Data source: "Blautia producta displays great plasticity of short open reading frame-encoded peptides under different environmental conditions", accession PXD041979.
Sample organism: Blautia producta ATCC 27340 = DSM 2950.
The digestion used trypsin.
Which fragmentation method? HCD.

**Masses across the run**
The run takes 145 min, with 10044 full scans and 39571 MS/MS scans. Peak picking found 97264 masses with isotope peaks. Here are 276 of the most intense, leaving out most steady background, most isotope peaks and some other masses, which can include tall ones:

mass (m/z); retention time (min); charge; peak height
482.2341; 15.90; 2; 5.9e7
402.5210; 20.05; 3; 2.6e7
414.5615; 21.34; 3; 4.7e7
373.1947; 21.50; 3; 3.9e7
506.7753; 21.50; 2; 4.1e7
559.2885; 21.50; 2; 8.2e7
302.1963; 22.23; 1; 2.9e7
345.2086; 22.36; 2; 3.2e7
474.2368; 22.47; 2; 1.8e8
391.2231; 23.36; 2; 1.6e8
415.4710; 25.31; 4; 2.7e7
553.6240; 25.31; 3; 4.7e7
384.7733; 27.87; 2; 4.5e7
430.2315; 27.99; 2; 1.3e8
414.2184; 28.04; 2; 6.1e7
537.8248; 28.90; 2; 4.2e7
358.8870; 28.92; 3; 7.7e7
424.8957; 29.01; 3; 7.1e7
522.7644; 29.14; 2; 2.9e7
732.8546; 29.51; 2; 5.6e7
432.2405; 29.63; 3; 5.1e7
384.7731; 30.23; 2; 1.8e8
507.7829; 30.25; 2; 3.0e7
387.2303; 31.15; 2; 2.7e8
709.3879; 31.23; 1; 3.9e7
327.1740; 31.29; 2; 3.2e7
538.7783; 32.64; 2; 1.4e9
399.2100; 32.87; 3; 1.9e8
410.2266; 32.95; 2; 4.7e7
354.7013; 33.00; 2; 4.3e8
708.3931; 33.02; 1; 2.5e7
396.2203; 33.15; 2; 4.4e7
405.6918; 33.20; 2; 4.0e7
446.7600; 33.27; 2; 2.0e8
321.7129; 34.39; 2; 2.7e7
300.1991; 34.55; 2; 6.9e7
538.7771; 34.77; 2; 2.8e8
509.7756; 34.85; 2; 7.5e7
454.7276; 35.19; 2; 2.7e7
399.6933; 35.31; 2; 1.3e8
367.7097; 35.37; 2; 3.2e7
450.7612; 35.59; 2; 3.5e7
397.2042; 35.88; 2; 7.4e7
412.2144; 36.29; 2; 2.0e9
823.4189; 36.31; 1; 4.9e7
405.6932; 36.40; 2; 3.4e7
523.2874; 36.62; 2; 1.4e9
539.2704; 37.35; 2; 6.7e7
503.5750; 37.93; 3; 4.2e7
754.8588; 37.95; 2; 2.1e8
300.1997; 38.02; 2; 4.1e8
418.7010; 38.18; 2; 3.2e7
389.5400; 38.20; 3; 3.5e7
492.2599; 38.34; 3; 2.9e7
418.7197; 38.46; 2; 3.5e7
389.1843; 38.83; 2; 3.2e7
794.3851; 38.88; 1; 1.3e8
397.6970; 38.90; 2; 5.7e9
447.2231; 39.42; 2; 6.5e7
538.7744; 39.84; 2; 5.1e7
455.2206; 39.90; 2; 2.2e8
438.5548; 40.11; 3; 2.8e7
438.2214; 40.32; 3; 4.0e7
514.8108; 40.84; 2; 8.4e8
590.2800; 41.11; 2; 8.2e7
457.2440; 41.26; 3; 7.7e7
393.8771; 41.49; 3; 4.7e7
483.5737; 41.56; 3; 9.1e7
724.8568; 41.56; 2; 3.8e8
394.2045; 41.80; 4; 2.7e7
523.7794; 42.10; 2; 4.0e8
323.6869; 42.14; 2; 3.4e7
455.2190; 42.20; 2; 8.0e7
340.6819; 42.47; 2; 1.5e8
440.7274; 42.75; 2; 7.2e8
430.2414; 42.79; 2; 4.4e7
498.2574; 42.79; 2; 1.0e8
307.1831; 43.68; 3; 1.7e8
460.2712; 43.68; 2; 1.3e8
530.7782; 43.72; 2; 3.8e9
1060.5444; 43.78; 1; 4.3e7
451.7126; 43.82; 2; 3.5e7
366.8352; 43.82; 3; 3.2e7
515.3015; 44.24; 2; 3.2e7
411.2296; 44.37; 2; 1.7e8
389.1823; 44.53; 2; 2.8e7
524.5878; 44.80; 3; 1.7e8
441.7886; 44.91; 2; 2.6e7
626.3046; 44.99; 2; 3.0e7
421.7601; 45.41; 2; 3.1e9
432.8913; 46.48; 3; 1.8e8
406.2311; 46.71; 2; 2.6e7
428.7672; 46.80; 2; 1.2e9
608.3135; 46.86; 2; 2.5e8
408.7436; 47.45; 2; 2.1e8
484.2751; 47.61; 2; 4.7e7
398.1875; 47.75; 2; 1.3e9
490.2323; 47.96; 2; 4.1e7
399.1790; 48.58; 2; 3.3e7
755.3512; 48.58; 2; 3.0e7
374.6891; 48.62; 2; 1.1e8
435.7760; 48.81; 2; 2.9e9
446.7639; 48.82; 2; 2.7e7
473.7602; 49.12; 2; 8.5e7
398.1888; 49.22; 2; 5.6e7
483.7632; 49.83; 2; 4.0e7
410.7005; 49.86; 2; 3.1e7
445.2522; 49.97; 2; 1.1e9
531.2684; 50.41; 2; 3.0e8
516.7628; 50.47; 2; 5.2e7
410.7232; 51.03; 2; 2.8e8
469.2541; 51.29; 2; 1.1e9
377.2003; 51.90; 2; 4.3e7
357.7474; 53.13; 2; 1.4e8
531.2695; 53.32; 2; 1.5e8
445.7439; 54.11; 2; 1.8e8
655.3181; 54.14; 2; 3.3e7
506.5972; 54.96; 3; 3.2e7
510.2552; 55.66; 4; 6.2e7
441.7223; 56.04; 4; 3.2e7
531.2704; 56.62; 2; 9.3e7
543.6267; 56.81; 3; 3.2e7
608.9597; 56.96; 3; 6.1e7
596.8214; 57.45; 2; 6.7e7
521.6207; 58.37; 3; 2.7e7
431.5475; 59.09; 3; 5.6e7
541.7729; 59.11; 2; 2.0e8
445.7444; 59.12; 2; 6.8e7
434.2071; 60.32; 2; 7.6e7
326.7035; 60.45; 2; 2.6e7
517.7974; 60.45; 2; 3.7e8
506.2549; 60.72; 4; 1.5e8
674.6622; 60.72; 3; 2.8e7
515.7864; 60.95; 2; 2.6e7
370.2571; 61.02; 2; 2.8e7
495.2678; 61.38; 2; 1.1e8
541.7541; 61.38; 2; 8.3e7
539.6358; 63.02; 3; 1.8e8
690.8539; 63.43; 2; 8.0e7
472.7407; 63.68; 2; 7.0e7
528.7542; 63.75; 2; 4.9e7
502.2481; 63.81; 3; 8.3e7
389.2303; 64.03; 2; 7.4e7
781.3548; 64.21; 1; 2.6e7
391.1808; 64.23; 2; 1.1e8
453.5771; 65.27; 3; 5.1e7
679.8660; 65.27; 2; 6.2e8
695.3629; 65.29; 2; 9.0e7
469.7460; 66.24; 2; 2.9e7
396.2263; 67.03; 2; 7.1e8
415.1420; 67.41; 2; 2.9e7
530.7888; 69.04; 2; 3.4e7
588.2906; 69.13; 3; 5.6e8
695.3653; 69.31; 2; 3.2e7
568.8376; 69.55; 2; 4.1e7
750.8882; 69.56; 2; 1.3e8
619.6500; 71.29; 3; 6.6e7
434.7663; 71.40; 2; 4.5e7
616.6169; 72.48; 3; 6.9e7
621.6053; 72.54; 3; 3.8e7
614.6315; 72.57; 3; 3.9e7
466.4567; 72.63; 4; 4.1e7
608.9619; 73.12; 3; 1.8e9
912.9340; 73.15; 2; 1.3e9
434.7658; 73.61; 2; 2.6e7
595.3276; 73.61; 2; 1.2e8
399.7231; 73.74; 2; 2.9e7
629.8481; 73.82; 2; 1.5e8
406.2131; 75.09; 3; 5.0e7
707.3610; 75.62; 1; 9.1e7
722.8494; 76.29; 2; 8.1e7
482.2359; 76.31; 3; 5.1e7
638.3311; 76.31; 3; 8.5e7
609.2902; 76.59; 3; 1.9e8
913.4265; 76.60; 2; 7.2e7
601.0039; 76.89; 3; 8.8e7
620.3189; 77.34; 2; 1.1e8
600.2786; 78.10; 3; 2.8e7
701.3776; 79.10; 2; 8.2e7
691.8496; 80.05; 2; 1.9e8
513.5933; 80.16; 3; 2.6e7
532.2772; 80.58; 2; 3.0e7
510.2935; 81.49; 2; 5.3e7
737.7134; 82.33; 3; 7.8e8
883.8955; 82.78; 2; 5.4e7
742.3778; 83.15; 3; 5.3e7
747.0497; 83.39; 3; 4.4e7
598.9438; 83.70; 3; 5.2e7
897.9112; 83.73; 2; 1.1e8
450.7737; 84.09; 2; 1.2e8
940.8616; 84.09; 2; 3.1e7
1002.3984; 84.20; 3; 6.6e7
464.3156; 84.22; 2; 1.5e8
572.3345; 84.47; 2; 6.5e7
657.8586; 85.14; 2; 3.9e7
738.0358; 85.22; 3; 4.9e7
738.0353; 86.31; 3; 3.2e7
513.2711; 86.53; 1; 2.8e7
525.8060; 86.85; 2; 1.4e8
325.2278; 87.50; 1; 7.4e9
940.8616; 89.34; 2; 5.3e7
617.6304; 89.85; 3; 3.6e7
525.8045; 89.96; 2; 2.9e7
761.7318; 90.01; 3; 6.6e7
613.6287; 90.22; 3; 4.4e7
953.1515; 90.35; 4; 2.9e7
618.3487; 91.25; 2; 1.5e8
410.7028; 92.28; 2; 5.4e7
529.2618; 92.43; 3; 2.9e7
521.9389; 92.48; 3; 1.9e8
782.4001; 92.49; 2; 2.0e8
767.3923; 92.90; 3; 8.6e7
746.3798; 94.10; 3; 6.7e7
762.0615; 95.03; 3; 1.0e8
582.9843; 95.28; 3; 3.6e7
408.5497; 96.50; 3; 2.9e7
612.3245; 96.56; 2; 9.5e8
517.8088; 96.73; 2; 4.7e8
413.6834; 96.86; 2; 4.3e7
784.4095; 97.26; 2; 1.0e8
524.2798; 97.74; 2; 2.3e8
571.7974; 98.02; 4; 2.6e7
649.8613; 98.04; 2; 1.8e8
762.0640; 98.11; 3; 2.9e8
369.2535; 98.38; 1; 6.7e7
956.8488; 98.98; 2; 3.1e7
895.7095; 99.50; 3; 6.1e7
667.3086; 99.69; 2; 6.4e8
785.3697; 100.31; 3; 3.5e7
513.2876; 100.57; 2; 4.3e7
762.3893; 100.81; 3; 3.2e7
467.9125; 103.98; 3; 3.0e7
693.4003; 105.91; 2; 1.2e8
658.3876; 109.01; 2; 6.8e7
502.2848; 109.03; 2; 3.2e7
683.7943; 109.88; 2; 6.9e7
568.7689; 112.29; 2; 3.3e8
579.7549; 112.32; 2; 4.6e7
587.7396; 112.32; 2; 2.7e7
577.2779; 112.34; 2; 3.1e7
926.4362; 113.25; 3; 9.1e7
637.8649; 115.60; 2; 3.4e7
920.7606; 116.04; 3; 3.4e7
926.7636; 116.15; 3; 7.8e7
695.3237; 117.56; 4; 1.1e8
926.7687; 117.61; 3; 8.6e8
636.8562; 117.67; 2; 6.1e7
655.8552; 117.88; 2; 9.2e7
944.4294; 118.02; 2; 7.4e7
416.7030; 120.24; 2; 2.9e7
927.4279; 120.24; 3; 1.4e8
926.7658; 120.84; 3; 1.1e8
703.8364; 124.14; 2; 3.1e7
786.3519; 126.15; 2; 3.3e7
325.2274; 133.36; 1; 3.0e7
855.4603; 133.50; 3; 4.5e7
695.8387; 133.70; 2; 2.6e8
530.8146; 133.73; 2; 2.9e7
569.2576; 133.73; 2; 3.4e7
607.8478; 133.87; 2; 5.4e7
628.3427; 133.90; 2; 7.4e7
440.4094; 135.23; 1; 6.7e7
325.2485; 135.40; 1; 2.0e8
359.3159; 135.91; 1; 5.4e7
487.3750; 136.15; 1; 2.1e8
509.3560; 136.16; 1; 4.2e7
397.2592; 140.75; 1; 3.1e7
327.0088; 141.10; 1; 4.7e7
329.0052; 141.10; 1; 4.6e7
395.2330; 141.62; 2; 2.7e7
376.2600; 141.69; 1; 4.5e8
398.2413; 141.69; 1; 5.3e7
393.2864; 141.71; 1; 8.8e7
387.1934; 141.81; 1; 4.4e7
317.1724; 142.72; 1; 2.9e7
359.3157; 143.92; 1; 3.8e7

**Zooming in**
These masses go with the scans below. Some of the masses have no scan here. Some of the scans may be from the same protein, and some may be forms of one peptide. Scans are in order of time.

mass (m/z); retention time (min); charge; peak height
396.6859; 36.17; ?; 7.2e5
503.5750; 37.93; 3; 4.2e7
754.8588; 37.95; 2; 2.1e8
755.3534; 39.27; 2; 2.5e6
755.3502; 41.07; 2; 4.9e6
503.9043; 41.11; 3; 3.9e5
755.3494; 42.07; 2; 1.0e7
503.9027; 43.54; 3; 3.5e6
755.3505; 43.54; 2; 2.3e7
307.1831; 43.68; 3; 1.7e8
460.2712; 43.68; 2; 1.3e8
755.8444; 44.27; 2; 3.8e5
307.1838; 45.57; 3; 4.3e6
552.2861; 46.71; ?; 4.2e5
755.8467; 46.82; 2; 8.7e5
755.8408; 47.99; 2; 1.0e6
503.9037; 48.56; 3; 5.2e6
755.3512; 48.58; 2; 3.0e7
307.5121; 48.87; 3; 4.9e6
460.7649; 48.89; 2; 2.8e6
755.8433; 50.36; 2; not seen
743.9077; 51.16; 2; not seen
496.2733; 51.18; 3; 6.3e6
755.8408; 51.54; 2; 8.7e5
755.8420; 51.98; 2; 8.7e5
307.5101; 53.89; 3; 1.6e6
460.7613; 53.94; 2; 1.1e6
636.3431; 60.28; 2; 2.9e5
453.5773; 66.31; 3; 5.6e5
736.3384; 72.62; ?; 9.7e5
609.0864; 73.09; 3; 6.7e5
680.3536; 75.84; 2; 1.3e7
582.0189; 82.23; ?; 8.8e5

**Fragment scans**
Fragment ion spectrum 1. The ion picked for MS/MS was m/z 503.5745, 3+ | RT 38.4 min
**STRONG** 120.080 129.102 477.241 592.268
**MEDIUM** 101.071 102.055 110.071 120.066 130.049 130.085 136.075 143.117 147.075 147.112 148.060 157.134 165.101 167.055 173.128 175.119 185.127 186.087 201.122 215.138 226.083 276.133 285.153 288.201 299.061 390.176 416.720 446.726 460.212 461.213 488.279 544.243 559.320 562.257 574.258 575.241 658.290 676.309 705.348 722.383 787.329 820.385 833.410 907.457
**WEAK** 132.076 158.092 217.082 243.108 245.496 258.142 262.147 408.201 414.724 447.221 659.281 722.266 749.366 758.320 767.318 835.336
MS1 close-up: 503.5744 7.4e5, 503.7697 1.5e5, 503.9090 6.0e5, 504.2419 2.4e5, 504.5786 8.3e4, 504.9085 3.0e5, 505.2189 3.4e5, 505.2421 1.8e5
Best candidate: FQNATNQLDNTSR
Match probability: 0.99
Source protein: Large ribosomal subunit protein uL29 (rpmC, A0ABX6JFJ2)
Ions assigned:
ion	m/z
Q immonium	101.071
F immonium	120.080
y1-NH3+	158.092
y1+	175.119
int(NA)	186.087
int(QN)	243.108
y2+	262.147
b2+	276.133
b3+	390.176
y7-H2O++	408.201
y4-NH3+	460.212
b4+	461.213
y4+	477.241
b5-H2O+	544.243
b5+	562.257
y5-H2O+	574.258
y5-NH3+	575.241
y5+	592.268
b6-H2O+	658.290
b6-NH3+	659.281
b6+	676.309
y6+	705.348
b7-NH3+	787.329
y7+	833.410

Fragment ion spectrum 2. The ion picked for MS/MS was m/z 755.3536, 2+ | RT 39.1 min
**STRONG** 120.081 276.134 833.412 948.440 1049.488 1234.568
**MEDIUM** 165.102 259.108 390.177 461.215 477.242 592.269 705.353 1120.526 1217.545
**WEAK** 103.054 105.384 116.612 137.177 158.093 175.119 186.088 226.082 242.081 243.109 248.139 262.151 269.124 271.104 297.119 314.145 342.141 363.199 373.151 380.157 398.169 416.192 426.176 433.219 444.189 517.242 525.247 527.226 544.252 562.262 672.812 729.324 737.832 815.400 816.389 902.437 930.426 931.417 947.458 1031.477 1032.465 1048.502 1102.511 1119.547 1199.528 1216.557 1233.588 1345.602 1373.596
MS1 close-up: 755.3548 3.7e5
Relative to scan 1, the neutral mass is about 0.99 Da heavier. Recurring here: that scan's b4+, b5+, y1+, y2+, y4+, y5+, y6+ and y7+.
Best candidate: FQNATN(+0.98)QLDNTSR
Match probability: 0.99
Source protein: Large ribosomal subunit protein uL29 (rpmC, A0ABX6JFJ2)
Ions assigned:
ion	m/z
F immonium	120.081
y1-NH3+	158.093
y1+	175.119
int(NA)	186.088
int(QN)	243.109
a2+	248.139
b2-NH3+	259.108
y2+	262.151
b2+	276.134
int(QNA)	314.145
y3+	363.199
b3-NH3+	373.151
b3+	390.177
a4+	433.219
b4-NH3+	444.189
b4+	461.215
y4+	477.242
y9++	525.247
b5-H2O+	544.252
b5+	562.262
y5+	592.269
y12-H2O++	672.812
y6+	705.353
y7-H2O+	815.400
y7-NH3+	816.389
y7+	833.412
y8-H2O+	930.426
y8-NH3+	931.417
y8+	948.440
y9-H2O+	1031.477
y9-NH3+	1032.465
y9+	1049.488
y10-H2O+	1102.511
y10+	1120.526
y11-H2O+	1216.557
y11-NH3+	1217.545
y11+	1234.568
y12-NH3+	1345.602

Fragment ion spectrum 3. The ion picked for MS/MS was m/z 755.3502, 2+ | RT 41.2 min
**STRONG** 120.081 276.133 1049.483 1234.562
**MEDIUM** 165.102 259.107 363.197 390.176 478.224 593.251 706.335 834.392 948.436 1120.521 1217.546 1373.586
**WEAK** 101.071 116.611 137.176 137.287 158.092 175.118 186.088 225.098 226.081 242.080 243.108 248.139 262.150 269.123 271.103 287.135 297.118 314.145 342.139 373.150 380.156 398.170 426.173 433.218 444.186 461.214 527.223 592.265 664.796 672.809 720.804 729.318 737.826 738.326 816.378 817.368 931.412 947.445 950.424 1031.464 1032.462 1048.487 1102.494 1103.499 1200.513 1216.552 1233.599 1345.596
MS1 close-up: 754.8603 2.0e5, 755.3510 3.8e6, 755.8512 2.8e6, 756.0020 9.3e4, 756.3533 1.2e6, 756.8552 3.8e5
Same precursor as scan 2, but 2 min later. A modification may sit on another residue here, which would move the fragments between the two sites. The peaks in common include scan 2's b4+, y1+, y2+, y3+, y8+, y9+, y10+ and y11+.
Best candidate: FQNATNQLDN(+0.98)TSR
Match probability: 0.99
Source protein: Large ribosomal subunit protein uL29 (rpmC, A0ABX6JFJ2)
Ions assigned:
ion	m/z
Q immonium	101.071
F immonium	120.081
y1-NH3+	158.092
y1+	175.118
int(NA)	186.088
int(QN)	243.108
a2+	248.139
b2-NH3+	259.107
y2+	262.150
int(NAT-H2O)	269.123
b2+	276.133
int(NAT)	287.135
int(QNA)	314.145
y3+	363.197
b3-NH3+	373.150
b3+	390.176
a4+	433.218
b4-NH3+	444.186
b4+	461.214
y4+	478.224
y5+	593.251
y12-H2O++	672.809
y6+	706.335
y7-H2O+	816.378
y7-NH3+	817.368
y7+	834.392
y8-NH3+	931.412
y8+	948.436
y9-H2O+	1031.464
y9+	1049.483
y10-NH3+	1103.499
y10+	1120.521
y11-H2O+	1216.552
y11-NH3+	1217.546
y11+	1234.562
y12-NH3+	1345.596

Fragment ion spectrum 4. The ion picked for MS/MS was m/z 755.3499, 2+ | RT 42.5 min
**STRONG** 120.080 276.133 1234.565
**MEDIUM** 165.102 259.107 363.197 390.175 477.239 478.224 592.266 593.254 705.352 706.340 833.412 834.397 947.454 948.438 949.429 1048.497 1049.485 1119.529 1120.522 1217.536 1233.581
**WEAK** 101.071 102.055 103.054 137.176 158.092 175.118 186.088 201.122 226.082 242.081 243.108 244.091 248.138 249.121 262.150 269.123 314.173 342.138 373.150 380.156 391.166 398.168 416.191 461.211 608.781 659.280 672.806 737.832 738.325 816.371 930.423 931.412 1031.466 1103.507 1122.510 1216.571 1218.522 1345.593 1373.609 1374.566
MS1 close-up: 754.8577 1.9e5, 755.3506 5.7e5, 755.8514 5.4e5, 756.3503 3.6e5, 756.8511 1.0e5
Same precursor as scan 3. A modification may sit on another residue here, which would move the fragments between the two sites. Shared peaks include that scan's b4+, y1+, y2+, y3+, y8+, y9+, y10+ and y11+.
Best candidate: FQNATN(+0.98)QLDNTSR
Match probability: 0.80
Also possible: FQNATNQ(+0.98)LDNTSR (0.10); FQNATNQLDN(+0.98)TSR (0.05)
Source protein: Large ribosomal subunit protein uL29 (rpmC, A0ABX6JFJ2)
Ions assigned for the leading candidate:
ion	m/z
Q immonium	101.071
F immonium	120.080
y1-NH3+	158.092
y1+	175.118
int(NA)	186.088
int(QN)	243.108
int(N(+0.98)Q)	244.091
a2+	248.138
b2-NH3+	259.107
y2+	262.150
b2+	276.133
y3+	363.197
b3-NH3+	373.150
b3+	390.175
b4+	461.211
y4+	477.239
y5+	592.266
y11-H2O++	608.781
b6-H2O+	659.280
y12-H2O++	672.806
y6+	705.352
y7-NH3+	816.371
y7+	833.412
y8-H2O+	930.423
y8-NH3+	931.412
y8+	948.438
y9-H2O+	1031.466
y9+	1049.485
y10-NH3+	1103.507
y10+	1120.522
y11-NH3+	1217.536
y11+	1234.565
y12-NH3+	1345.593

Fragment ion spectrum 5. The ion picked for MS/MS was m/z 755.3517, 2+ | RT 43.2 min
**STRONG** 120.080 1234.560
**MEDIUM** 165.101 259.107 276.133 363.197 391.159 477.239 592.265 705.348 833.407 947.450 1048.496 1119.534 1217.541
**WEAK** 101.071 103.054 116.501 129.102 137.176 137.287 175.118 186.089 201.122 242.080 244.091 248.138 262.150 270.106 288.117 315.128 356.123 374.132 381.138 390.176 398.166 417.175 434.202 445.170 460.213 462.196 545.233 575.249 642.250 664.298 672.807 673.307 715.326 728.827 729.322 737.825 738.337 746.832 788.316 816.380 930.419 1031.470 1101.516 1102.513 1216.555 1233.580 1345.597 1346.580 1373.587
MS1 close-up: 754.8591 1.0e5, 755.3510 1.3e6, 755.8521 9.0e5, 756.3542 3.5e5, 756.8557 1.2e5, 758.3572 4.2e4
Same precursor as scan 3, but 2 min later. A modification may sit on another residue here, which would move the fragments between the two sites. The peaks in common include that scan's b2+, y1+, y2+, y3+ and y11+.
Best candidate: FQN(+0.98)ATNQLDNTSR
Match probability: 0.99
Source protein: Large ribosomal subunit protein uL29 (rpmC, A0ABX6JFJ2)
Ions assigned:
ion	m/z
Q immonium	101.071
F immonium	120.080
y1+	175.118
int(QN(+0.98))	244.091
a2+	248.138
b2-NH3+	259.107
y2+	262.150
int(N(+0.98)AT-H2O)	270.106
b2+	276.133
int(N(+0.98)AT)	288.117
int(QN(+0.98)A)	315.128
y3+	363.197
b3-NH3+	374.132
b3+	391.159
a4+	434.202
b4-NH3+	445.170
y4-NH3+	460.213
b4+	462.196
y4+	477.239
b5-H2O+	545.233
y5+	592.265
y12-H2O++	672.807
y12-H2O++ M+1	673.307
y6+	705.348
precursor-NH3++	746.832
b7-NH3+	788.316
y7-NH3+	816.380
y7+	833.407
y8-NH3+	930.419
y8+	947.450
y9-NH3+	1031.470
y9+	1048.496
y10-H2O+	1101.516
y10-NH3+	1102.513
y10+	1119.534
y11-H2O+	1216.555
y11-NH3+	1217.541
y11+	1234.560
y12-NH3+	1345.597

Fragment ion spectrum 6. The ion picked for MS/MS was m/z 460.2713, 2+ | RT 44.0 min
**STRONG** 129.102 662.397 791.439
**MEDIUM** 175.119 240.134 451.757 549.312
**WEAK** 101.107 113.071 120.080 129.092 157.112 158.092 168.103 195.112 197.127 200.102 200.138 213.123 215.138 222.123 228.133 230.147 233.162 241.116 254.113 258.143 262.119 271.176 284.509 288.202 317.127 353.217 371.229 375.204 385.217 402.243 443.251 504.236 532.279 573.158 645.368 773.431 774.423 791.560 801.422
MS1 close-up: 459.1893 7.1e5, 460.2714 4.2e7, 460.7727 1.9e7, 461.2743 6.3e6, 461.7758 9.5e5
Best candidate: KELFNLR
Match probability: 0.99
Source protein: Large ribosomal subunit protein uL29 (rpmC, A0ABX6JFJ2)
Ions assigned:
ion	m/z
a1+	101.107
F immonium	120.080
y1-NH3+	158.092
y1+	175.119
int(NL-CO)	200.138
int(NL)	228.133
a2+	230.147
b2-H2O+	240.134
b2-NH3+	241.116
b2+	258.143
int(FN)	262.119
y2-NH3+	271.176
y2+	288.202
b3-H2O+	353.217
b3+	371.229
int(LFN)	375.204
y3-NH3+	385.217
y3+	402.243
precursor-NH3++	451.757
y4+	549.312
y5-NH3+	645.368
y5+	662.397
y6-H2O+	773.431
y6+	791.439

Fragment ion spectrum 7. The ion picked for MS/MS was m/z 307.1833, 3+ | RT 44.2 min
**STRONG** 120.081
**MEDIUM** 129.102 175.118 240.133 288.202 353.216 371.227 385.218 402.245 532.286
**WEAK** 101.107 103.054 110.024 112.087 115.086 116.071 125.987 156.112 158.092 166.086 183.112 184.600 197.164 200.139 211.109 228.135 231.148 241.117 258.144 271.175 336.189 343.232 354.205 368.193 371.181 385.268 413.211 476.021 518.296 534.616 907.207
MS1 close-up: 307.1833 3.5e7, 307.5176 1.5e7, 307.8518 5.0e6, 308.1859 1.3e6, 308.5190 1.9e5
Same neutral mass as scan 6, in a different charge state and at about the same time. Recurring here: scan 6's b2+, b3+, y1+, y2+ and y3+.
Best candidate: KELFNLR
Match probability: 0.99
Source protein: Large ribosomal subunit protein uL29 (rpmC, A0ABX6JFJ2)
Ions assigned:
ion	m/z
a1+	101.107
R-NH3 immonium	112.087
F immonium	120.081
y1-NH3+	158.092
y1+	175.118
int(NL-CO)	200.139
int(NL)	228.135
b2-H2O+	240.133
b2-NH3+	241.117
b2+	258.144
y2-NH3+	271.175
y2+	288.202
a3+	343.232
b3-H2O+	353.216
b3-NH3+	354.205
b3+	371.227
y3-NH3+	385.218
y3+	402.245
b4+	518.296
y4-NH3+	532.286

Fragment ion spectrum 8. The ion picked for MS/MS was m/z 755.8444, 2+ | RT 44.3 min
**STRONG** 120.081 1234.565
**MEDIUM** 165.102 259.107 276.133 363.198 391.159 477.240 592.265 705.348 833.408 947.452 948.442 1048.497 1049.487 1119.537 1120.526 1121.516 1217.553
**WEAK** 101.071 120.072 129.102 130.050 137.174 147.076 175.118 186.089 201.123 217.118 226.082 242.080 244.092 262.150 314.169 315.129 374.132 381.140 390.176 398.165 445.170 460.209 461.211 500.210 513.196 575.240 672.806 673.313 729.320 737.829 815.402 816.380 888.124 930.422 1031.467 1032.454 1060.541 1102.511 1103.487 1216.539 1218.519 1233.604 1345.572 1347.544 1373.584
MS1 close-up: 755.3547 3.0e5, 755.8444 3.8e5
Best candidate: FQNATN(+0.98)QLDNTSR picked at isotope +1
Match probability: 0.90
Source protein: Large ribosomal subunit protein uL29 (rpmC, A0ABX6JFJ2)
Ions assigned:
ion	m/z
Q immonium	101.071
F immonium	120.081
y1+	175.118
int(N(+0.98)Q)	244.092
b2-NH3+	259.107
y2+	262.150
b2+	276.133
y3+	363.198
b3+	390.176
y4-NH3+	460.209
b4+	461.211
y4+	477.240
y5-NH3+	575.240
y5+	592.265
y12-H2O++	672.806
y12-H2O++ M+1	673.313
y6+	705.348
y7-H2O+	815.402
y7-NH3+	816.380
y7+	833.408
y8-H2O+	930.422
y8+	948.442
y9-H2O+	1031.467
y9-NH3+	1032.454
y9+	1049.487
y10-H2O+	1102.511
y10-NH3+	1103.487
y10+	1120.526
y11-H2O+	1216.539
y11-NH3+	1217.553
y11+	1234.565

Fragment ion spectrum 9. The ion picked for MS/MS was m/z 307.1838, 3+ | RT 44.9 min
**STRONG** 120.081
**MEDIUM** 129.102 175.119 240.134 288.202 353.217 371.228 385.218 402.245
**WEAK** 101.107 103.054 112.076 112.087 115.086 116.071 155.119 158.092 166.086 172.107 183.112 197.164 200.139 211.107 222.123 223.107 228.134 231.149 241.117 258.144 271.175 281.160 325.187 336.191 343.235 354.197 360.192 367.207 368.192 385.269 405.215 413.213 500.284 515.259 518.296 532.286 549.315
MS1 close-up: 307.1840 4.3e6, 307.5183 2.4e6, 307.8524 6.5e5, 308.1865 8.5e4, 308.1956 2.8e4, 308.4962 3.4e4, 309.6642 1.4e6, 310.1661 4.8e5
Same precursor as scan 7. Recurring here: scan 7's b2+, b3+, b4+, y1+, y2+ and y3+.
Best candidate: KELFNLR
Match probability: 0.99
Source protein: Large ribosomal subunit protein uL29 (rpmC, A0ABX6JFJ2)
Ions assigned:
ion	m/z
a1+	101.107
R-NH3 immonium	112.087
F immonium	120.081
y1-NH3+	158.092
y1+	175.119
int(NL-CO)	200.139
int(NL)	228.134
b2-H2O+	240.134
b2-NH3+	241.117
b2+	258.144
y2-NH3+	271.175
y2+	288.202
a3+	343.235
b3-H2O+	353.217
b3+	371.228
y3-NH3+	385.218
y3+	402.245
b4-H2O+	500.284
b4+	518.296
y4-NH3+	532.286
y4+	549.315

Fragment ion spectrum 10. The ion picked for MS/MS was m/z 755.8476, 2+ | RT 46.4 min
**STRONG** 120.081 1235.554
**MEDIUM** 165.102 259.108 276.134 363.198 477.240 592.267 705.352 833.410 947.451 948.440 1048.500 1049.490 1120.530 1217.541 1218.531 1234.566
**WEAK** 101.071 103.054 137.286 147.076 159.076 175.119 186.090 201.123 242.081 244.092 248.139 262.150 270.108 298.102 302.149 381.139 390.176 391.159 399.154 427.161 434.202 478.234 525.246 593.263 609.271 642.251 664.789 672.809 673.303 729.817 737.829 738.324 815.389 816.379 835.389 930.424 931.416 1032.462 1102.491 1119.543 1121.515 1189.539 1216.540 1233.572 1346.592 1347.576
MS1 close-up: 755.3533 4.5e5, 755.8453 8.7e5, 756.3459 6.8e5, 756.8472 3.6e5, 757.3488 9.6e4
Best candidate: FQNATN(+0.98)QLDNTSR picked at isotope +1
Match probability: 0.65
Also possible: FQN(+0.98)ATN(+0.98)QLDNTSR (0.25)
Source protein: Large ribosomal subunit protein uL29 (rpmC, A0ABX6JFJ2)
Ions assigned for the leading candidate:
ion	m/z
Q immonium	101.071
F immonium	120.081
y1+	175.119
int(N(+0.98)Q)	244.092
a2+	248.139
b2-NH3+	259.108
y2+	262.150
b2+	276.134
y3+	363.198
b3+	390.176
y4+	477.240
y9++	525.246
y5+	592.267
y11-NH3++	609.271
y12-H2O++	672.809
y12-NH3++	673.303
y6+	705.352
y7-NH3+	816.379
y7+	833.410
y8-H2O+	930.424
y8-NH3+	931.416
y8+	948.440
y9-NH3+	1032.462
y9+	1049.490
y10+	1120.530
y11-NH3+	1217.541
y11+	1234.566

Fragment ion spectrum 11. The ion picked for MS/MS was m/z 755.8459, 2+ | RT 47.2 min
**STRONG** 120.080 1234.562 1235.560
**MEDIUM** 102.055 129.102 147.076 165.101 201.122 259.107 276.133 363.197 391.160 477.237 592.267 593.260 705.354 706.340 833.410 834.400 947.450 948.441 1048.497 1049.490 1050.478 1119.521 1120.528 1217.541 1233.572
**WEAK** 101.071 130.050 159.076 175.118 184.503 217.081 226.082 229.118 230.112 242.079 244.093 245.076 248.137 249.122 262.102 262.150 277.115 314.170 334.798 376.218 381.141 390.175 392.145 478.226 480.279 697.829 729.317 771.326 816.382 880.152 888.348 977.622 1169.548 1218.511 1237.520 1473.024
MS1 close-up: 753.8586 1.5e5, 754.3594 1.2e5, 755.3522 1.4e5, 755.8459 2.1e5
Best candidate: FQN(+0.98)ATN(+0.98)QLDNTSR
Match probability: 0.45
Also possible: FQN(+0.98)ATNQLDNTSR picked at isotope +1 (0.25); FQNATN(+0.98)QLDNTSR picked at isotope +1 (0.20); FQN(+0.98)ATNQ(+0.98)LDNTSR (0.05)
Source protein: Large ribosomal subunit protein uL29 (rpmC, A0ABX6JFJ2)
Ions assigned for the leading candidate:
ion	m/z
Q immonium	101.071
F immonium	120.080
y1+	175.118
int(LD-CO)	201.122
int(TN(+0.98))	217.081
int(LD)	229.118
int(QN(+0.98))	244.093
a2+	248.137
b2-NH3+	259.107
y2+	262.150
b2+	276.133
y3+	363.197
b3+	391.160
y4+	477.237
y5+	592.267
y6+	705.354
y7-NH3+	816.382
y7+	833.410
y8+	948.441
y9+	1049.490
y10+	1120.528
y11-H2O+	1217.541
y11-NH3+	1218.511
y11+	1235.560

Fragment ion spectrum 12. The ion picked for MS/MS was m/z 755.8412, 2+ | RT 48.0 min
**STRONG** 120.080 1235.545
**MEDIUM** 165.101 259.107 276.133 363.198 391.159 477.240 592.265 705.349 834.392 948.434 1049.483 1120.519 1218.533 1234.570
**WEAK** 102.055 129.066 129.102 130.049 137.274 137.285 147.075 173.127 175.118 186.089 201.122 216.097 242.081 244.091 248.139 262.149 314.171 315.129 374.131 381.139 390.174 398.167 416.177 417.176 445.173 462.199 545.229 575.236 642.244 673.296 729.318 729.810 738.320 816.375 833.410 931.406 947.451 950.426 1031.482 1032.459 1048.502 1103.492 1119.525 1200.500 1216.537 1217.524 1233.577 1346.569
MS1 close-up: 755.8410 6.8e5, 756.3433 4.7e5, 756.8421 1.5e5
Compared with scan 2, the neutral mass is about 0.98 Da heavier. The peaks in common include that scan's y2+, y3+, y4+, y5+, y6+, y8+, y9+ and y10+. Shifted by that mass: that scan's b3+ to 391.159, b4+ to 462.199, y7+ to 834.392, y11+ to 1235.545.
Best candidate: FQN(+0.98)ATNQ(+0.98)LDNTSR
Match probability: 0.65
Also possible: FQN(+0.98)ATN(+0.98)QLDNTSR (0.30)
Source protein: Large ribosomal subunit protein uL29 (rpmC, A0ABX6JFJ2)
Ions assigned for the leading candidate:
ion	m/z
F immonium	120.080
y1+	175.118
int(TN)	216.097
int(QN(+0.98))	244.091
a2+	248.139
b2-NH3+	259.107
y2+	262.149
b2+	276.133
int(QN(+0.98)A)	315.129
y3+	363.198
b3-NH3+	374.131
b3+	391.159
int(QN(+0.98)AT)	416.177
b4-NH3+	445.173
b4+	462.199
y4+	477.240
b5-H2O+	545.229
y5-NH3+	575.236
y5+	592.265
y12-H2O++	673.296
y6+	705.349
y7-H2O+	816.375
y7+	834.392
y8-NH3+	931.406
y8+	948.434
y9-NH3+	1032.459
y9+	1049.483
y10-NH3+	1103.492
y10+	1120.519
y11-H2O+	1217.524
y11-H2O+ M+1	1218.533
y11+	1235.545
y12-NH3+	1346.569

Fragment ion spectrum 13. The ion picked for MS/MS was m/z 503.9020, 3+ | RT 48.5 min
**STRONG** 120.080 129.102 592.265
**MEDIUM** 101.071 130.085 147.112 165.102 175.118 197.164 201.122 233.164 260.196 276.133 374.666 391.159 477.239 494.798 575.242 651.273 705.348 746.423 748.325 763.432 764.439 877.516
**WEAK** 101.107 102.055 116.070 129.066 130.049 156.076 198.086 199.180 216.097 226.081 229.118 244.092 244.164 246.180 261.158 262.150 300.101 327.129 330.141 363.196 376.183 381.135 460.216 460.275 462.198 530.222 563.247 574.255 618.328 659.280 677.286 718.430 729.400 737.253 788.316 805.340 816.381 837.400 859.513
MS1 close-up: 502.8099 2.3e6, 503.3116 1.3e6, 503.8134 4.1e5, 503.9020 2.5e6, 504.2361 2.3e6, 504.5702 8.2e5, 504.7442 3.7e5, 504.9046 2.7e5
The same neutral mass as scan 3, in a different charge state, but 7 min later. A modification may sit on another residue here, which would move the fragments between the two sites. The peaks in common include that scan's b2+, y1+, y2+ and y3+.
Best candidate: FQN(+0.98)ATNQLDNTSR
Match probability: 0.95
Source protein: Large ribosomal subunit protein uL29 (rpmC, A0ABX6JFJ2)
Ions assigned:
ion	m/z
Q immonium	101.071
F immonium	120.080
y1+	175.118
y2+	262.150
b2+	276.133
y3+	363.196
b3+	391.159
y4-NH3+	460.216
b4+	462.198
y4+	477.239
b5+	563.247
y5-H2O+	574.255
y5-NH3+	575.242
y5+	592.265
b6-H2O+	659.280
b6+	677.286
y6+	705.348
b7-NH3+	788.316
b7+	805.340
y7-NH3+	816.381

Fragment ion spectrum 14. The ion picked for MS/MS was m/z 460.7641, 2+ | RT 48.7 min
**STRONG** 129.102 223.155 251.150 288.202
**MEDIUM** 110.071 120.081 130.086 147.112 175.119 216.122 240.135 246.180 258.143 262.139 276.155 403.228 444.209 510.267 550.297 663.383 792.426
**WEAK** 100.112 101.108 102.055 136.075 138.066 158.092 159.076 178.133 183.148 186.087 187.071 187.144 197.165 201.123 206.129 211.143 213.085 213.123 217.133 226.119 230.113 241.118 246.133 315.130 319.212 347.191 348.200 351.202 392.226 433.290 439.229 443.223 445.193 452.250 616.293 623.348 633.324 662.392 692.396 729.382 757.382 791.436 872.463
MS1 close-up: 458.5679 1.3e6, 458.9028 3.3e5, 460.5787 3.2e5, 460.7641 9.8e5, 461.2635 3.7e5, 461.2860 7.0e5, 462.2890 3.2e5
Compared with scan 9, the neutral mass is about 0.98 Da heavier. Shared peaks include that scan's b2+, y1+ and y2+. Moved by the same mass: that scan's y3+ to 403.228, y4+ to 550.297.
Best candidate: KELFN(+0.98)LR
Match probability: 0.99
Source protein: Large ribosomal subunit protein uL29 (rpmC, A0ABX6JFJ2)
Ions assigned:
ion	m/z
a1+	101.108
E immonium	102.055
F immonium	120.081
y1-NH3+	158.092
y1+	175.119
b2-H2O+	240.135
b2-NH3+	241.118
b2+	258.143
y2+	288.202
y3+	403.228
precursor-NH3++	452.250
y4+	550.297
b5-NH3+	616.293
b5+	633.324
y5+	663.383
b6-NH3+	729.382
y6+	792.426

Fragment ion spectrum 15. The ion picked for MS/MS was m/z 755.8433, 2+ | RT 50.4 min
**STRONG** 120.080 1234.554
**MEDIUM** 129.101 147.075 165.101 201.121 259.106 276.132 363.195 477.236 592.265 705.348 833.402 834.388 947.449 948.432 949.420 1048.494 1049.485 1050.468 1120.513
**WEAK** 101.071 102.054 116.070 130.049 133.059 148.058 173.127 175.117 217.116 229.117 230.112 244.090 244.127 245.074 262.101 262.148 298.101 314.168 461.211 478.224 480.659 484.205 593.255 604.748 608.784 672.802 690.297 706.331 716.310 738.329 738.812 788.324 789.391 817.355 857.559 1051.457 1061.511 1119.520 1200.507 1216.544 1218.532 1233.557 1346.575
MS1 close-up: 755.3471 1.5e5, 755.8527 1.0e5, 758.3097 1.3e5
Best candidate: FQNATNQ(+0.98)LDNTSR picked at isotope +1
Match probability: 0.70
Also possible: FQN(+0.98)ATNQLDNTSR picked at isotope +1 (0.15)
Source protein: Large ribosomal subunit protein uL29 (rpmC, A0ABX6JFJ2)
Ions assigned for the leading candidate:
ion	m/z
Q immonium	101.071
F immonium	120.080
y1+	175.117
int(LD-CO)	201.121
int(LD)	229.117
int(NQ(+0.98))	244.090
b2-NH3+	259.106
y2+	262.148
b2+	276.132
y3+	363.195
b4+	461.211
y4+	477.236
y5+	592.265
y11-H2O++	608.784
y12-H2O++	672.802
y6+	705.348
b7-NH3+	788.324
y7-NH3+	817.355
y7+	834.388
y8+	948.432
y9+	1049.485
y10+	1120.513
y11-H2O+	1216.544
y11+	1234.554

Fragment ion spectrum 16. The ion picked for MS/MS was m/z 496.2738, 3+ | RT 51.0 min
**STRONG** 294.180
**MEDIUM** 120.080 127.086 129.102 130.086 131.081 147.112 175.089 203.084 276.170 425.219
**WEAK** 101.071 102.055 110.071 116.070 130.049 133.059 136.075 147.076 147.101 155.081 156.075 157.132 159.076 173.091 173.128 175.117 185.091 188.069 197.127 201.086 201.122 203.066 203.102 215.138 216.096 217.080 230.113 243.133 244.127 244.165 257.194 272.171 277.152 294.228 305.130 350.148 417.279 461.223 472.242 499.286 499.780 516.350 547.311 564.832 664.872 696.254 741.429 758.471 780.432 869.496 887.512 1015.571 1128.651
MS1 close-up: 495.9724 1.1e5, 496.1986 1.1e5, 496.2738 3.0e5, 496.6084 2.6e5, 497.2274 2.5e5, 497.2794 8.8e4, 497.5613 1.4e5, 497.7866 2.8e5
Best candidate: SAAELQEELVAAKK
Match probability: 0.99
Source protein: Large ribosomal subunit protein uL29 (rpmC, A0ABX6JFJ2)
Ions assigned:
ion	m/z
Q immonium	101.071
E immonium	102.055
y1-H2O+	129.102
y1-NH3+	130.086
a2+	131.081
y1+	147.112
b2+	159.076
b3+	230.113
y2-H2O+	257.194
y4+	417.279
b5+	472.242
y9-H2O++	499.286
y9-NH3++	499.780
y5+	516.350
y10++	564.832
y12++	664.872
y7+	758.471
y8-H2O+	869.496
y8+	887.512
y9+	1015.571
y10+	1128.651

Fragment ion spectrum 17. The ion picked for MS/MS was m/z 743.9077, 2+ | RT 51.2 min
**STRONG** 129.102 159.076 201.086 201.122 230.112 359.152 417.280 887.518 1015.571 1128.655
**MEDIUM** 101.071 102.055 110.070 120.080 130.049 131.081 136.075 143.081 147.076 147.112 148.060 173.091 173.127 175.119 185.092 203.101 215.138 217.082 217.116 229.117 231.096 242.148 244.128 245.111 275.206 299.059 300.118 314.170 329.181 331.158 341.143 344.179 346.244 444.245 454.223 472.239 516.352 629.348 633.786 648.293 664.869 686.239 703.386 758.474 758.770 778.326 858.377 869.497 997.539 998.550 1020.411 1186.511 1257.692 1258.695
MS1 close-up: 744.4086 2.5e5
Same neutral mass as scan 16, in a different charge state and at about the same time. Recurring here: that scan's y1+, y4+, y5+, y7+, y8+, y9+, y10+ and y12++.
Best candidate: SAAELQEELVAAKK
Match probability: 0.99
Source protein: Large ribosomal subunit protein uL29 (rpmC, A0ABX6JFJ2)
Ions assigned:
ion	m/z
Q immonium	101.071
E immonium	102.055
y1-H2O+	129.102
a2+	131.081
int(AA)	143.081
y1+	147.112
b2+	159.076
int(AE-CO)	173.091
int(AE)	201.086
b3+	230.112
int(LQ)	242.148
y2+	275.206
int(AEL)	314.170
a4+	331.158
b4-H2O+	341.143
y3+	346.244
b4+	359.152
y4+	417.280
a5+	444.245
b5-H2O+	454.223
b5+	472.239
y5+	516.352
y11++	629.348
y12++	664.869
y7+	758.474
b8+	858.377
y8-H2O+	869.497
y8+	887.518
y9-NH3+	998.550
y9+	1015.571
y10+	1128.655
y11+	1257.692
y11+ M+1	1258.695

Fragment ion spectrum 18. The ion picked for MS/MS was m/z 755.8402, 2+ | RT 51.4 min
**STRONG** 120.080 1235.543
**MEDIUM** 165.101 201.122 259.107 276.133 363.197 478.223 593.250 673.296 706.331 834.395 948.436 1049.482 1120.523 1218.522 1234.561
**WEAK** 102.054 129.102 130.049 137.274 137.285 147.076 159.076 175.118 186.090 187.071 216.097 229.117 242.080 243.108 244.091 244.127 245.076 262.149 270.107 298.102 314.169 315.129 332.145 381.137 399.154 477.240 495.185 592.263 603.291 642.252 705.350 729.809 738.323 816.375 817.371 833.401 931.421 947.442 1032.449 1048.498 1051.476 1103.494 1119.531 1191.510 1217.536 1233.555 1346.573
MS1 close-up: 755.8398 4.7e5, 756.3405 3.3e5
Compared with scan 2, the neutral mass is about 0.97 Da heavier. The peaks in common include scan 2's b2+, y1+, y2+, y3+, y8+, y9+ and y10+. Shifted by that mass: scan 2's y4+ to 478.223, y5+ to 593.250, y6+ to 706.331, y7+ to 834.395, y11+ to 1235.543.
Best candidate: FQN(+0.98)ATNQLDN(+0.98)TSR
Match probability: 0.98
Source protein: Large ribosomal subunit protein uL29 (rpmC, A0ABX6JFJ2)
Ions assigned:
ion	m/z
F immonium	120.080
int(N(+0.98)A-CO)	159.076
y1+	175.118
int(N(+0.98)A)	187.071
int(LD-CO)	201.122
int(TN)	216.097
int(LD)	229.117
int(NQ)	243.108
int(QN(+0.98))	244.091
b2-NH3+	259.107
y2+	262.149
b2+	276.133
int(QN(+0.98)A)	315.129
y3+	363.197
y4+	478.223
y5+	593.250
y12-H2O++	673.296
y6+	706.331
y7-H2O+	816.375
y7-NH3+	817.371
y7+	834.395
y8+	948.436
y9-NH3+	1032.449
y9+	1049.482
y10-NH3+	1103.494
y10+	1120.523
y11-H2O+	1217.536
y11-NH3+	1218.522
y11+	1235.543
y12-NH3+	1346.573

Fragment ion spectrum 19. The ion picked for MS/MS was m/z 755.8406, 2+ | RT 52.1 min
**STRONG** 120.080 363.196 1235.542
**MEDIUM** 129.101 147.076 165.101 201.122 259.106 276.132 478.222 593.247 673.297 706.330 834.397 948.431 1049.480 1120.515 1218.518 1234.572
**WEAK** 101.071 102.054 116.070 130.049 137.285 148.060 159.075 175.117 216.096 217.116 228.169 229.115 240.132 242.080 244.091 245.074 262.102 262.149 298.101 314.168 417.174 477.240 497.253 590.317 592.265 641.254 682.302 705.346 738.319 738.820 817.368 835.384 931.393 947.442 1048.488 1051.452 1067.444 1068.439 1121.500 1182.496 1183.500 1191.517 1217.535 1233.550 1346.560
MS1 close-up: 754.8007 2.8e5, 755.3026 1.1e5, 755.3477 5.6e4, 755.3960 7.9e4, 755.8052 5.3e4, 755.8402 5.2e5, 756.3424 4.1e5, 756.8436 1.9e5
The same precursor as scan 18. Shared peaks include scan 18's y3+, y4+, y5+, y6+, y8+, y9+, y10+ and y11+.
Best candidate: FQN(+0.98)ATNQLDN(+0.98)TSR
Match probability: 0.99
Source protein: Large ribosomal subunit protein uL29 (rpmC, A0ABX6JFJ2)
Ions assigned:
ion	m/z
Q immonium	101.071
F immonium	120.080
y1+	175.117
int(LD-CO)	201.122
int(TN)	216.096
int(LD)	229.115
int(QN(+0.98))	244.091
b2-NH3+	259.106
y2+	262.149
b2+	276.132
y3+	363.196
y4+	478.222
y5+	593.247
y12-H2O++	673.297
y12++	682.302
y6+	706.330
y7-NH3+	817.368
y8+	948.431
y9+	1049.480
y10+	1120.515
y11-H2O+	1217.535
y11-NH3+	1218.518
y11+	1235.542
y12-NH3+	1346.560

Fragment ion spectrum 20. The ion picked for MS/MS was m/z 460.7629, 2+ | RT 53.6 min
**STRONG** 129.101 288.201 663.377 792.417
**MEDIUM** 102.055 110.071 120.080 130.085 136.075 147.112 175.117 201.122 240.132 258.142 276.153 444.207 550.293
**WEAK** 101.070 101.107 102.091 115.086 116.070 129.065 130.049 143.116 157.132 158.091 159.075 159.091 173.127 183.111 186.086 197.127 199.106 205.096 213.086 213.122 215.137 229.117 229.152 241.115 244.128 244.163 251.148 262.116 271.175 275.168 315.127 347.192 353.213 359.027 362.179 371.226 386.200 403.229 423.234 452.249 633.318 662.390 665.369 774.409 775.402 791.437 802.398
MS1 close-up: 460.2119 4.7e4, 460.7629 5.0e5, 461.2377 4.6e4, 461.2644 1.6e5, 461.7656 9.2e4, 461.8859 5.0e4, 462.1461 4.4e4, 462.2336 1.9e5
The same precursor as scan 14, but 5 min later. The peaks in common include that scan's b2+, b5+, y1+, y2+, y3+, y4+, y5+ and y6+.
Best candidate: KELFN(+0.98)LR
Match probability: 0.99
Source protein: Large ribosomal subunit protein uL29 (rpmC, A0ABX6JFJ2)
Ions assigned:
ion	m/z
a1+	101.107
E immonium	102.055
F immonium	120.080
y1-NH3+	158.091
y1+	175.117
int(N(+0.98)L-CO)	201.122
int(N(+0.98)L)	229.117
b2-H2O+	240.132
b2-NH3+	241.115
b2+	258.142
y2-NH3+	271.175
y2+	288.201
b3-H2O+	353.213
b3+	371.226
y3-NH3+	386.200
y3+	403.229
precursor-NH3++	452.249
y4+	550.293
b5+	633.318
y5+	663.377
y6-H2O+	774.409
y6+	792.417

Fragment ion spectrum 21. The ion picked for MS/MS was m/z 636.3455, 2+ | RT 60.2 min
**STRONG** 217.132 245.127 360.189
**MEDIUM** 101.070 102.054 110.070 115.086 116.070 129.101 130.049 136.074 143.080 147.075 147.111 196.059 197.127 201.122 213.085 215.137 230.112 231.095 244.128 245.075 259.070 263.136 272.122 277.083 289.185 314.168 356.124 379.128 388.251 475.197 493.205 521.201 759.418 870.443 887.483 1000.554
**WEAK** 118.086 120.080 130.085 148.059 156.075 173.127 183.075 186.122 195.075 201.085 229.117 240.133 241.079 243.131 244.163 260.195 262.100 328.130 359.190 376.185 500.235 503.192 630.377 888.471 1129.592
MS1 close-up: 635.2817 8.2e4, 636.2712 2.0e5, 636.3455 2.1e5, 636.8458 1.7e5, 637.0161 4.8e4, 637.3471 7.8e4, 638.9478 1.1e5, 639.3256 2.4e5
Best candidate: AAELQEELVAAK
Match probability: 0.99
Source protein: Large ribosomal subunit protein uL29 (rpmC, A0ABX6JFJ2)
Ions assigned:
ion	m/z
Q immonium	101.070
E immonium	102.054
a2+	115.086
y1-H2O+	129.101
y1-NH3+	130.085
b2+	143.080
y1+	147.111
y2-NH3+	201.122
a3+	244.128
b3+	272.122
y3+	289.185
int(AEL)	314.168
y4+	388.251
y6+	630.377
y7+	759.418
y8-NH3+	870.443
y8+	887.483
y9+	1000.554
y10+	1129.592

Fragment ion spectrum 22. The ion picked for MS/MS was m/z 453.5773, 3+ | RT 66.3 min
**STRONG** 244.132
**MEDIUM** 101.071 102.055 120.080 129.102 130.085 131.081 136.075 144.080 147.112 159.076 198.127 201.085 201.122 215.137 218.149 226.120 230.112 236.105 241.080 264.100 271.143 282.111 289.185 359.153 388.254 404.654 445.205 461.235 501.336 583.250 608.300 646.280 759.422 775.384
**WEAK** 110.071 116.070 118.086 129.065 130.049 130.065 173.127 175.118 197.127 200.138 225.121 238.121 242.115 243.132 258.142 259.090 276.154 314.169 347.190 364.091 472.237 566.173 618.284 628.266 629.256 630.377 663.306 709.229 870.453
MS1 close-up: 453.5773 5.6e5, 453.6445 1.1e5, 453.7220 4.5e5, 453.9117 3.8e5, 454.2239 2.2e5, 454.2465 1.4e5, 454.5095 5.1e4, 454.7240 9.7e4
Relative to scan 21, the neutral mass is about 87.03 Da heavier. Shared peaks include scan 21's y1+, y3+, y4+, y6+ and y7+. Shifted by that mass: scan 21's b2+ to 230.112 (b3+ here), b3+ to 359.153 (b4+ here).
Best candidate: SAAELQEELVAAK
Match probability: 0.99
Source protein: Large ribosomal subunit protein uL29 (rpmC, A0ABX6JFJ2)
Ions assigned:
ion	m/z
Q immonium	101.071
E immonium	102.055
y1-H2O+	129.102
y1-NH3+	130.085
a2+	131.081
y1+	147.112
b2+	159.076
y2-H2O+	200.138
y2-NH3+	201.122
y2+	218.149
b3+	230.112
y3+	289.185
int(AEL)	314.169
b4+	359.153
y4+	388.254
b5+	472.237
y5+	501.336
y6+	630.377
y7+	759.422
y8-NH3+	870.453

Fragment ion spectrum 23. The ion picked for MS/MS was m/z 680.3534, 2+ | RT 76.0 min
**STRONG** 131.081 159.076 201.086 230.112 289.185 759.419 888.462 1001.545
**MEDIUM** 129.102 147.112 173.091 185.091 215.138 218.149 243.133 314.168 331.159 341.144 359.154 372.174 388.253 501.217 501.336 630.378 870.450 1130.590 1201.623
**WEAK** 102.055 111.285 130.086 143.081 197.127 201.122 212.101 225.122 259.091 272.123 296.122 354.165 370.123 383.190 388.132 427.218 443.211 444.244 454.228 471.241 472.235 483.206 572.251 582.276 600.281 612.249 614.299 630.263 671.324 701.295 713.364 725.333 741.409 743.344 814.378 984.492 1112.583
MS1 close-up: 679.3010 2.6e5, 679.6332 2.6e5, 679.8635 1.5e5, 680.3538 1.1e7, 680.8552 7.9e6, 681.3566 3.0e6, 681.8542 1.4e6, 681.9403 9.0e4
Relative to scan 22, this peptide measures about 0.98 Da heavier. The peaks in common include that scan's b5+, y1+, y2+, y3+, y4+, y5+, y6+ and y7+.
Best candidate: SAAELQ(+0.98)EELVAAK
Match probability: 0.99
Source protein: Large ribosomal subunit protein uL29 (rpmC, A0ABX6JFJ2)
Ions assigned:
ion	m/z
E immonium	102.055
y1-H2O+	129.102
y1-NH3+	130.086
a2+	131.081
int(AA)	143.081
y1+	147.112
b2+	159.076
int(AE-CO)	173.091
int(AE)	201.086
y2-NH3+	201.122
b3-H2O+	212.101
int(EL-CO)	215.138
y2+	218.149
int(EL-H2O)	225.122
b3+	230.112
int(EL)	243.133
int(Q(+0.98)E)	259.091
int(AAE)	272.123
y3+	289.185
int(AEL)	314.168
a4+	331.159
b4-H2O+	341.144
int(ELQ(+0.98)-H2O)	354.165
b4+	359.154
int(Q(+0.98)EE-H2O)	370.123
int(ELQ(+0.98))	372.174
int(Q(+0.98)EE)	388.132
y4+	388.253
int(AELQ(+0.98))	443.211
a5+	444.244
b5-H2O+	454.228
int(EELV)	471.241
b5+	472.235
int(ELQ(+0.98)E)	501.217
y5+	501.336
y6+	630.378
y7-H2O+	741.409
y7+	759.419
y8-H2O+	870.450
y8+	888.462
y9+	1001.545
y10-H2O+	1112.583
y10+	1130.590
y11+	1201.623

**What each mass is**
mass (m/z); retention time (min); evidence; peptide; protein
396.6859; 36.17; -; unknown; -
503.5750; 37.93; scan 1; FQNATNQLDNTSR; rpmC
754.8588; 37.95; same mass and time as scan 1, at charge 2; FQNATNQLDNTSR; rpmC
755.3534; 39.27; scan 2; FQNATN(+0.98)QLDNTSR; rpmC
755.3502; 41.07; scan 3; FQNATNQLDN(+0.98)TSR; rpmC
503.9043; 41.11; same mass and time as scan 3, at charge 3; FQNATNQLDN(+0.98)TSR; rpmC
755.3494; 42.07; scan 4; FQNATN(+0.98)QLDNTSR (site uncertain); rpmC
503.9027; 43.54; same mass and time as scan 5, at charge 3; FQN(+0.98)ATNQLDNTSR; rpmC
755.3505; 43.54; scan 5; FQN(+0.98)ATNQLDNTSR; rpmC
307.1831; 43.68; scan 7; KELFNLR; rpmC
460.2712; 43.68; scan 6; KELFNLR; rpmC
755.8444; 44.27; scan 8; FQNATN(+0.98)QLDNTSR picked at isotope +1; rpmC
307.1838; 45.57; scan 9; KELFNLR; rpmC
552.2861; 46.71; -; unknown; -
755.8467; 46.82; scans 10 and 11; FQNATN(+0.98)QLDNTSR picked at isotope +1 (uncertain); rpmC
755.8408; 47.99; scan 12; FQN(+0.98)ATNQ(+0.98)LDNTSR (site uncertain); rpmC
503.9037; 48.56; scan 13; FQN(+0.98)ATNQLDNTSR; rpmC
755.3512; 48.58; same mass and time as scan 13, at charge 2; FQN(+0.98)ATNQLDNTSR; rpmC
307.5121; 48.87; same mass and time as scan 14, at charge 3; KELFN(+0.98)LR; rpmC
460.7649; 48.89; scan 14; KELFN(+0.98)LR; rpmC
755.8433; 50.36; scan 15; FQNATNQ(+0.98)LDNTSR picked at isotope +1 (uncertain); rpmC
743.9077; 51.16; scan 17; SAAELQEELVAAKK; rpmC
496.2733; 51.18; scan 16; SAAELQEELVAAKK; rpmC
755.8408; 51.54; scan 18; FQN(+0.98)ATNQLDN(+0.98)TSR; rpmC
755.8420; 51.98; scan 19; FQN(+0.98)ATNQLDN(+0.98)TSR; rpmC
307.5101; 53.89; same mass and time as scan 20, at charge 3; KELFN(+0.98)LR; rpmC
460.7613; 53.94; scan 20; KELFN(+0.98)LR; rpmC
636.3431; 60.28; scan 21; AAELQEELVAAK; rpmC
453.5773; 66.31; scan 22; SAAELQEELVAAK; rpmC
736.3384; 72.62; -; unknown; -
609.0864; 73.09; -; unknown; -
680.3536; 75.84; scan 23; SAAELQ(+0.98)EELVAAK; rpmC
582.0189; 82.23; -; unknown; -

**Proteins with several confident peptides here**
- Scans 1, 2, 3, 4, 5, 6, 7, 8, 9, 10, 11, 12, 13, 14, 15, 16, 17, 18, 19, 20, 21, 22 and 23: 5 peptides of Large ribosomal subunit protein uL29 (rpmC, A0ABX6JFJ2). These scans cover residues 14-46 of its 70 residues.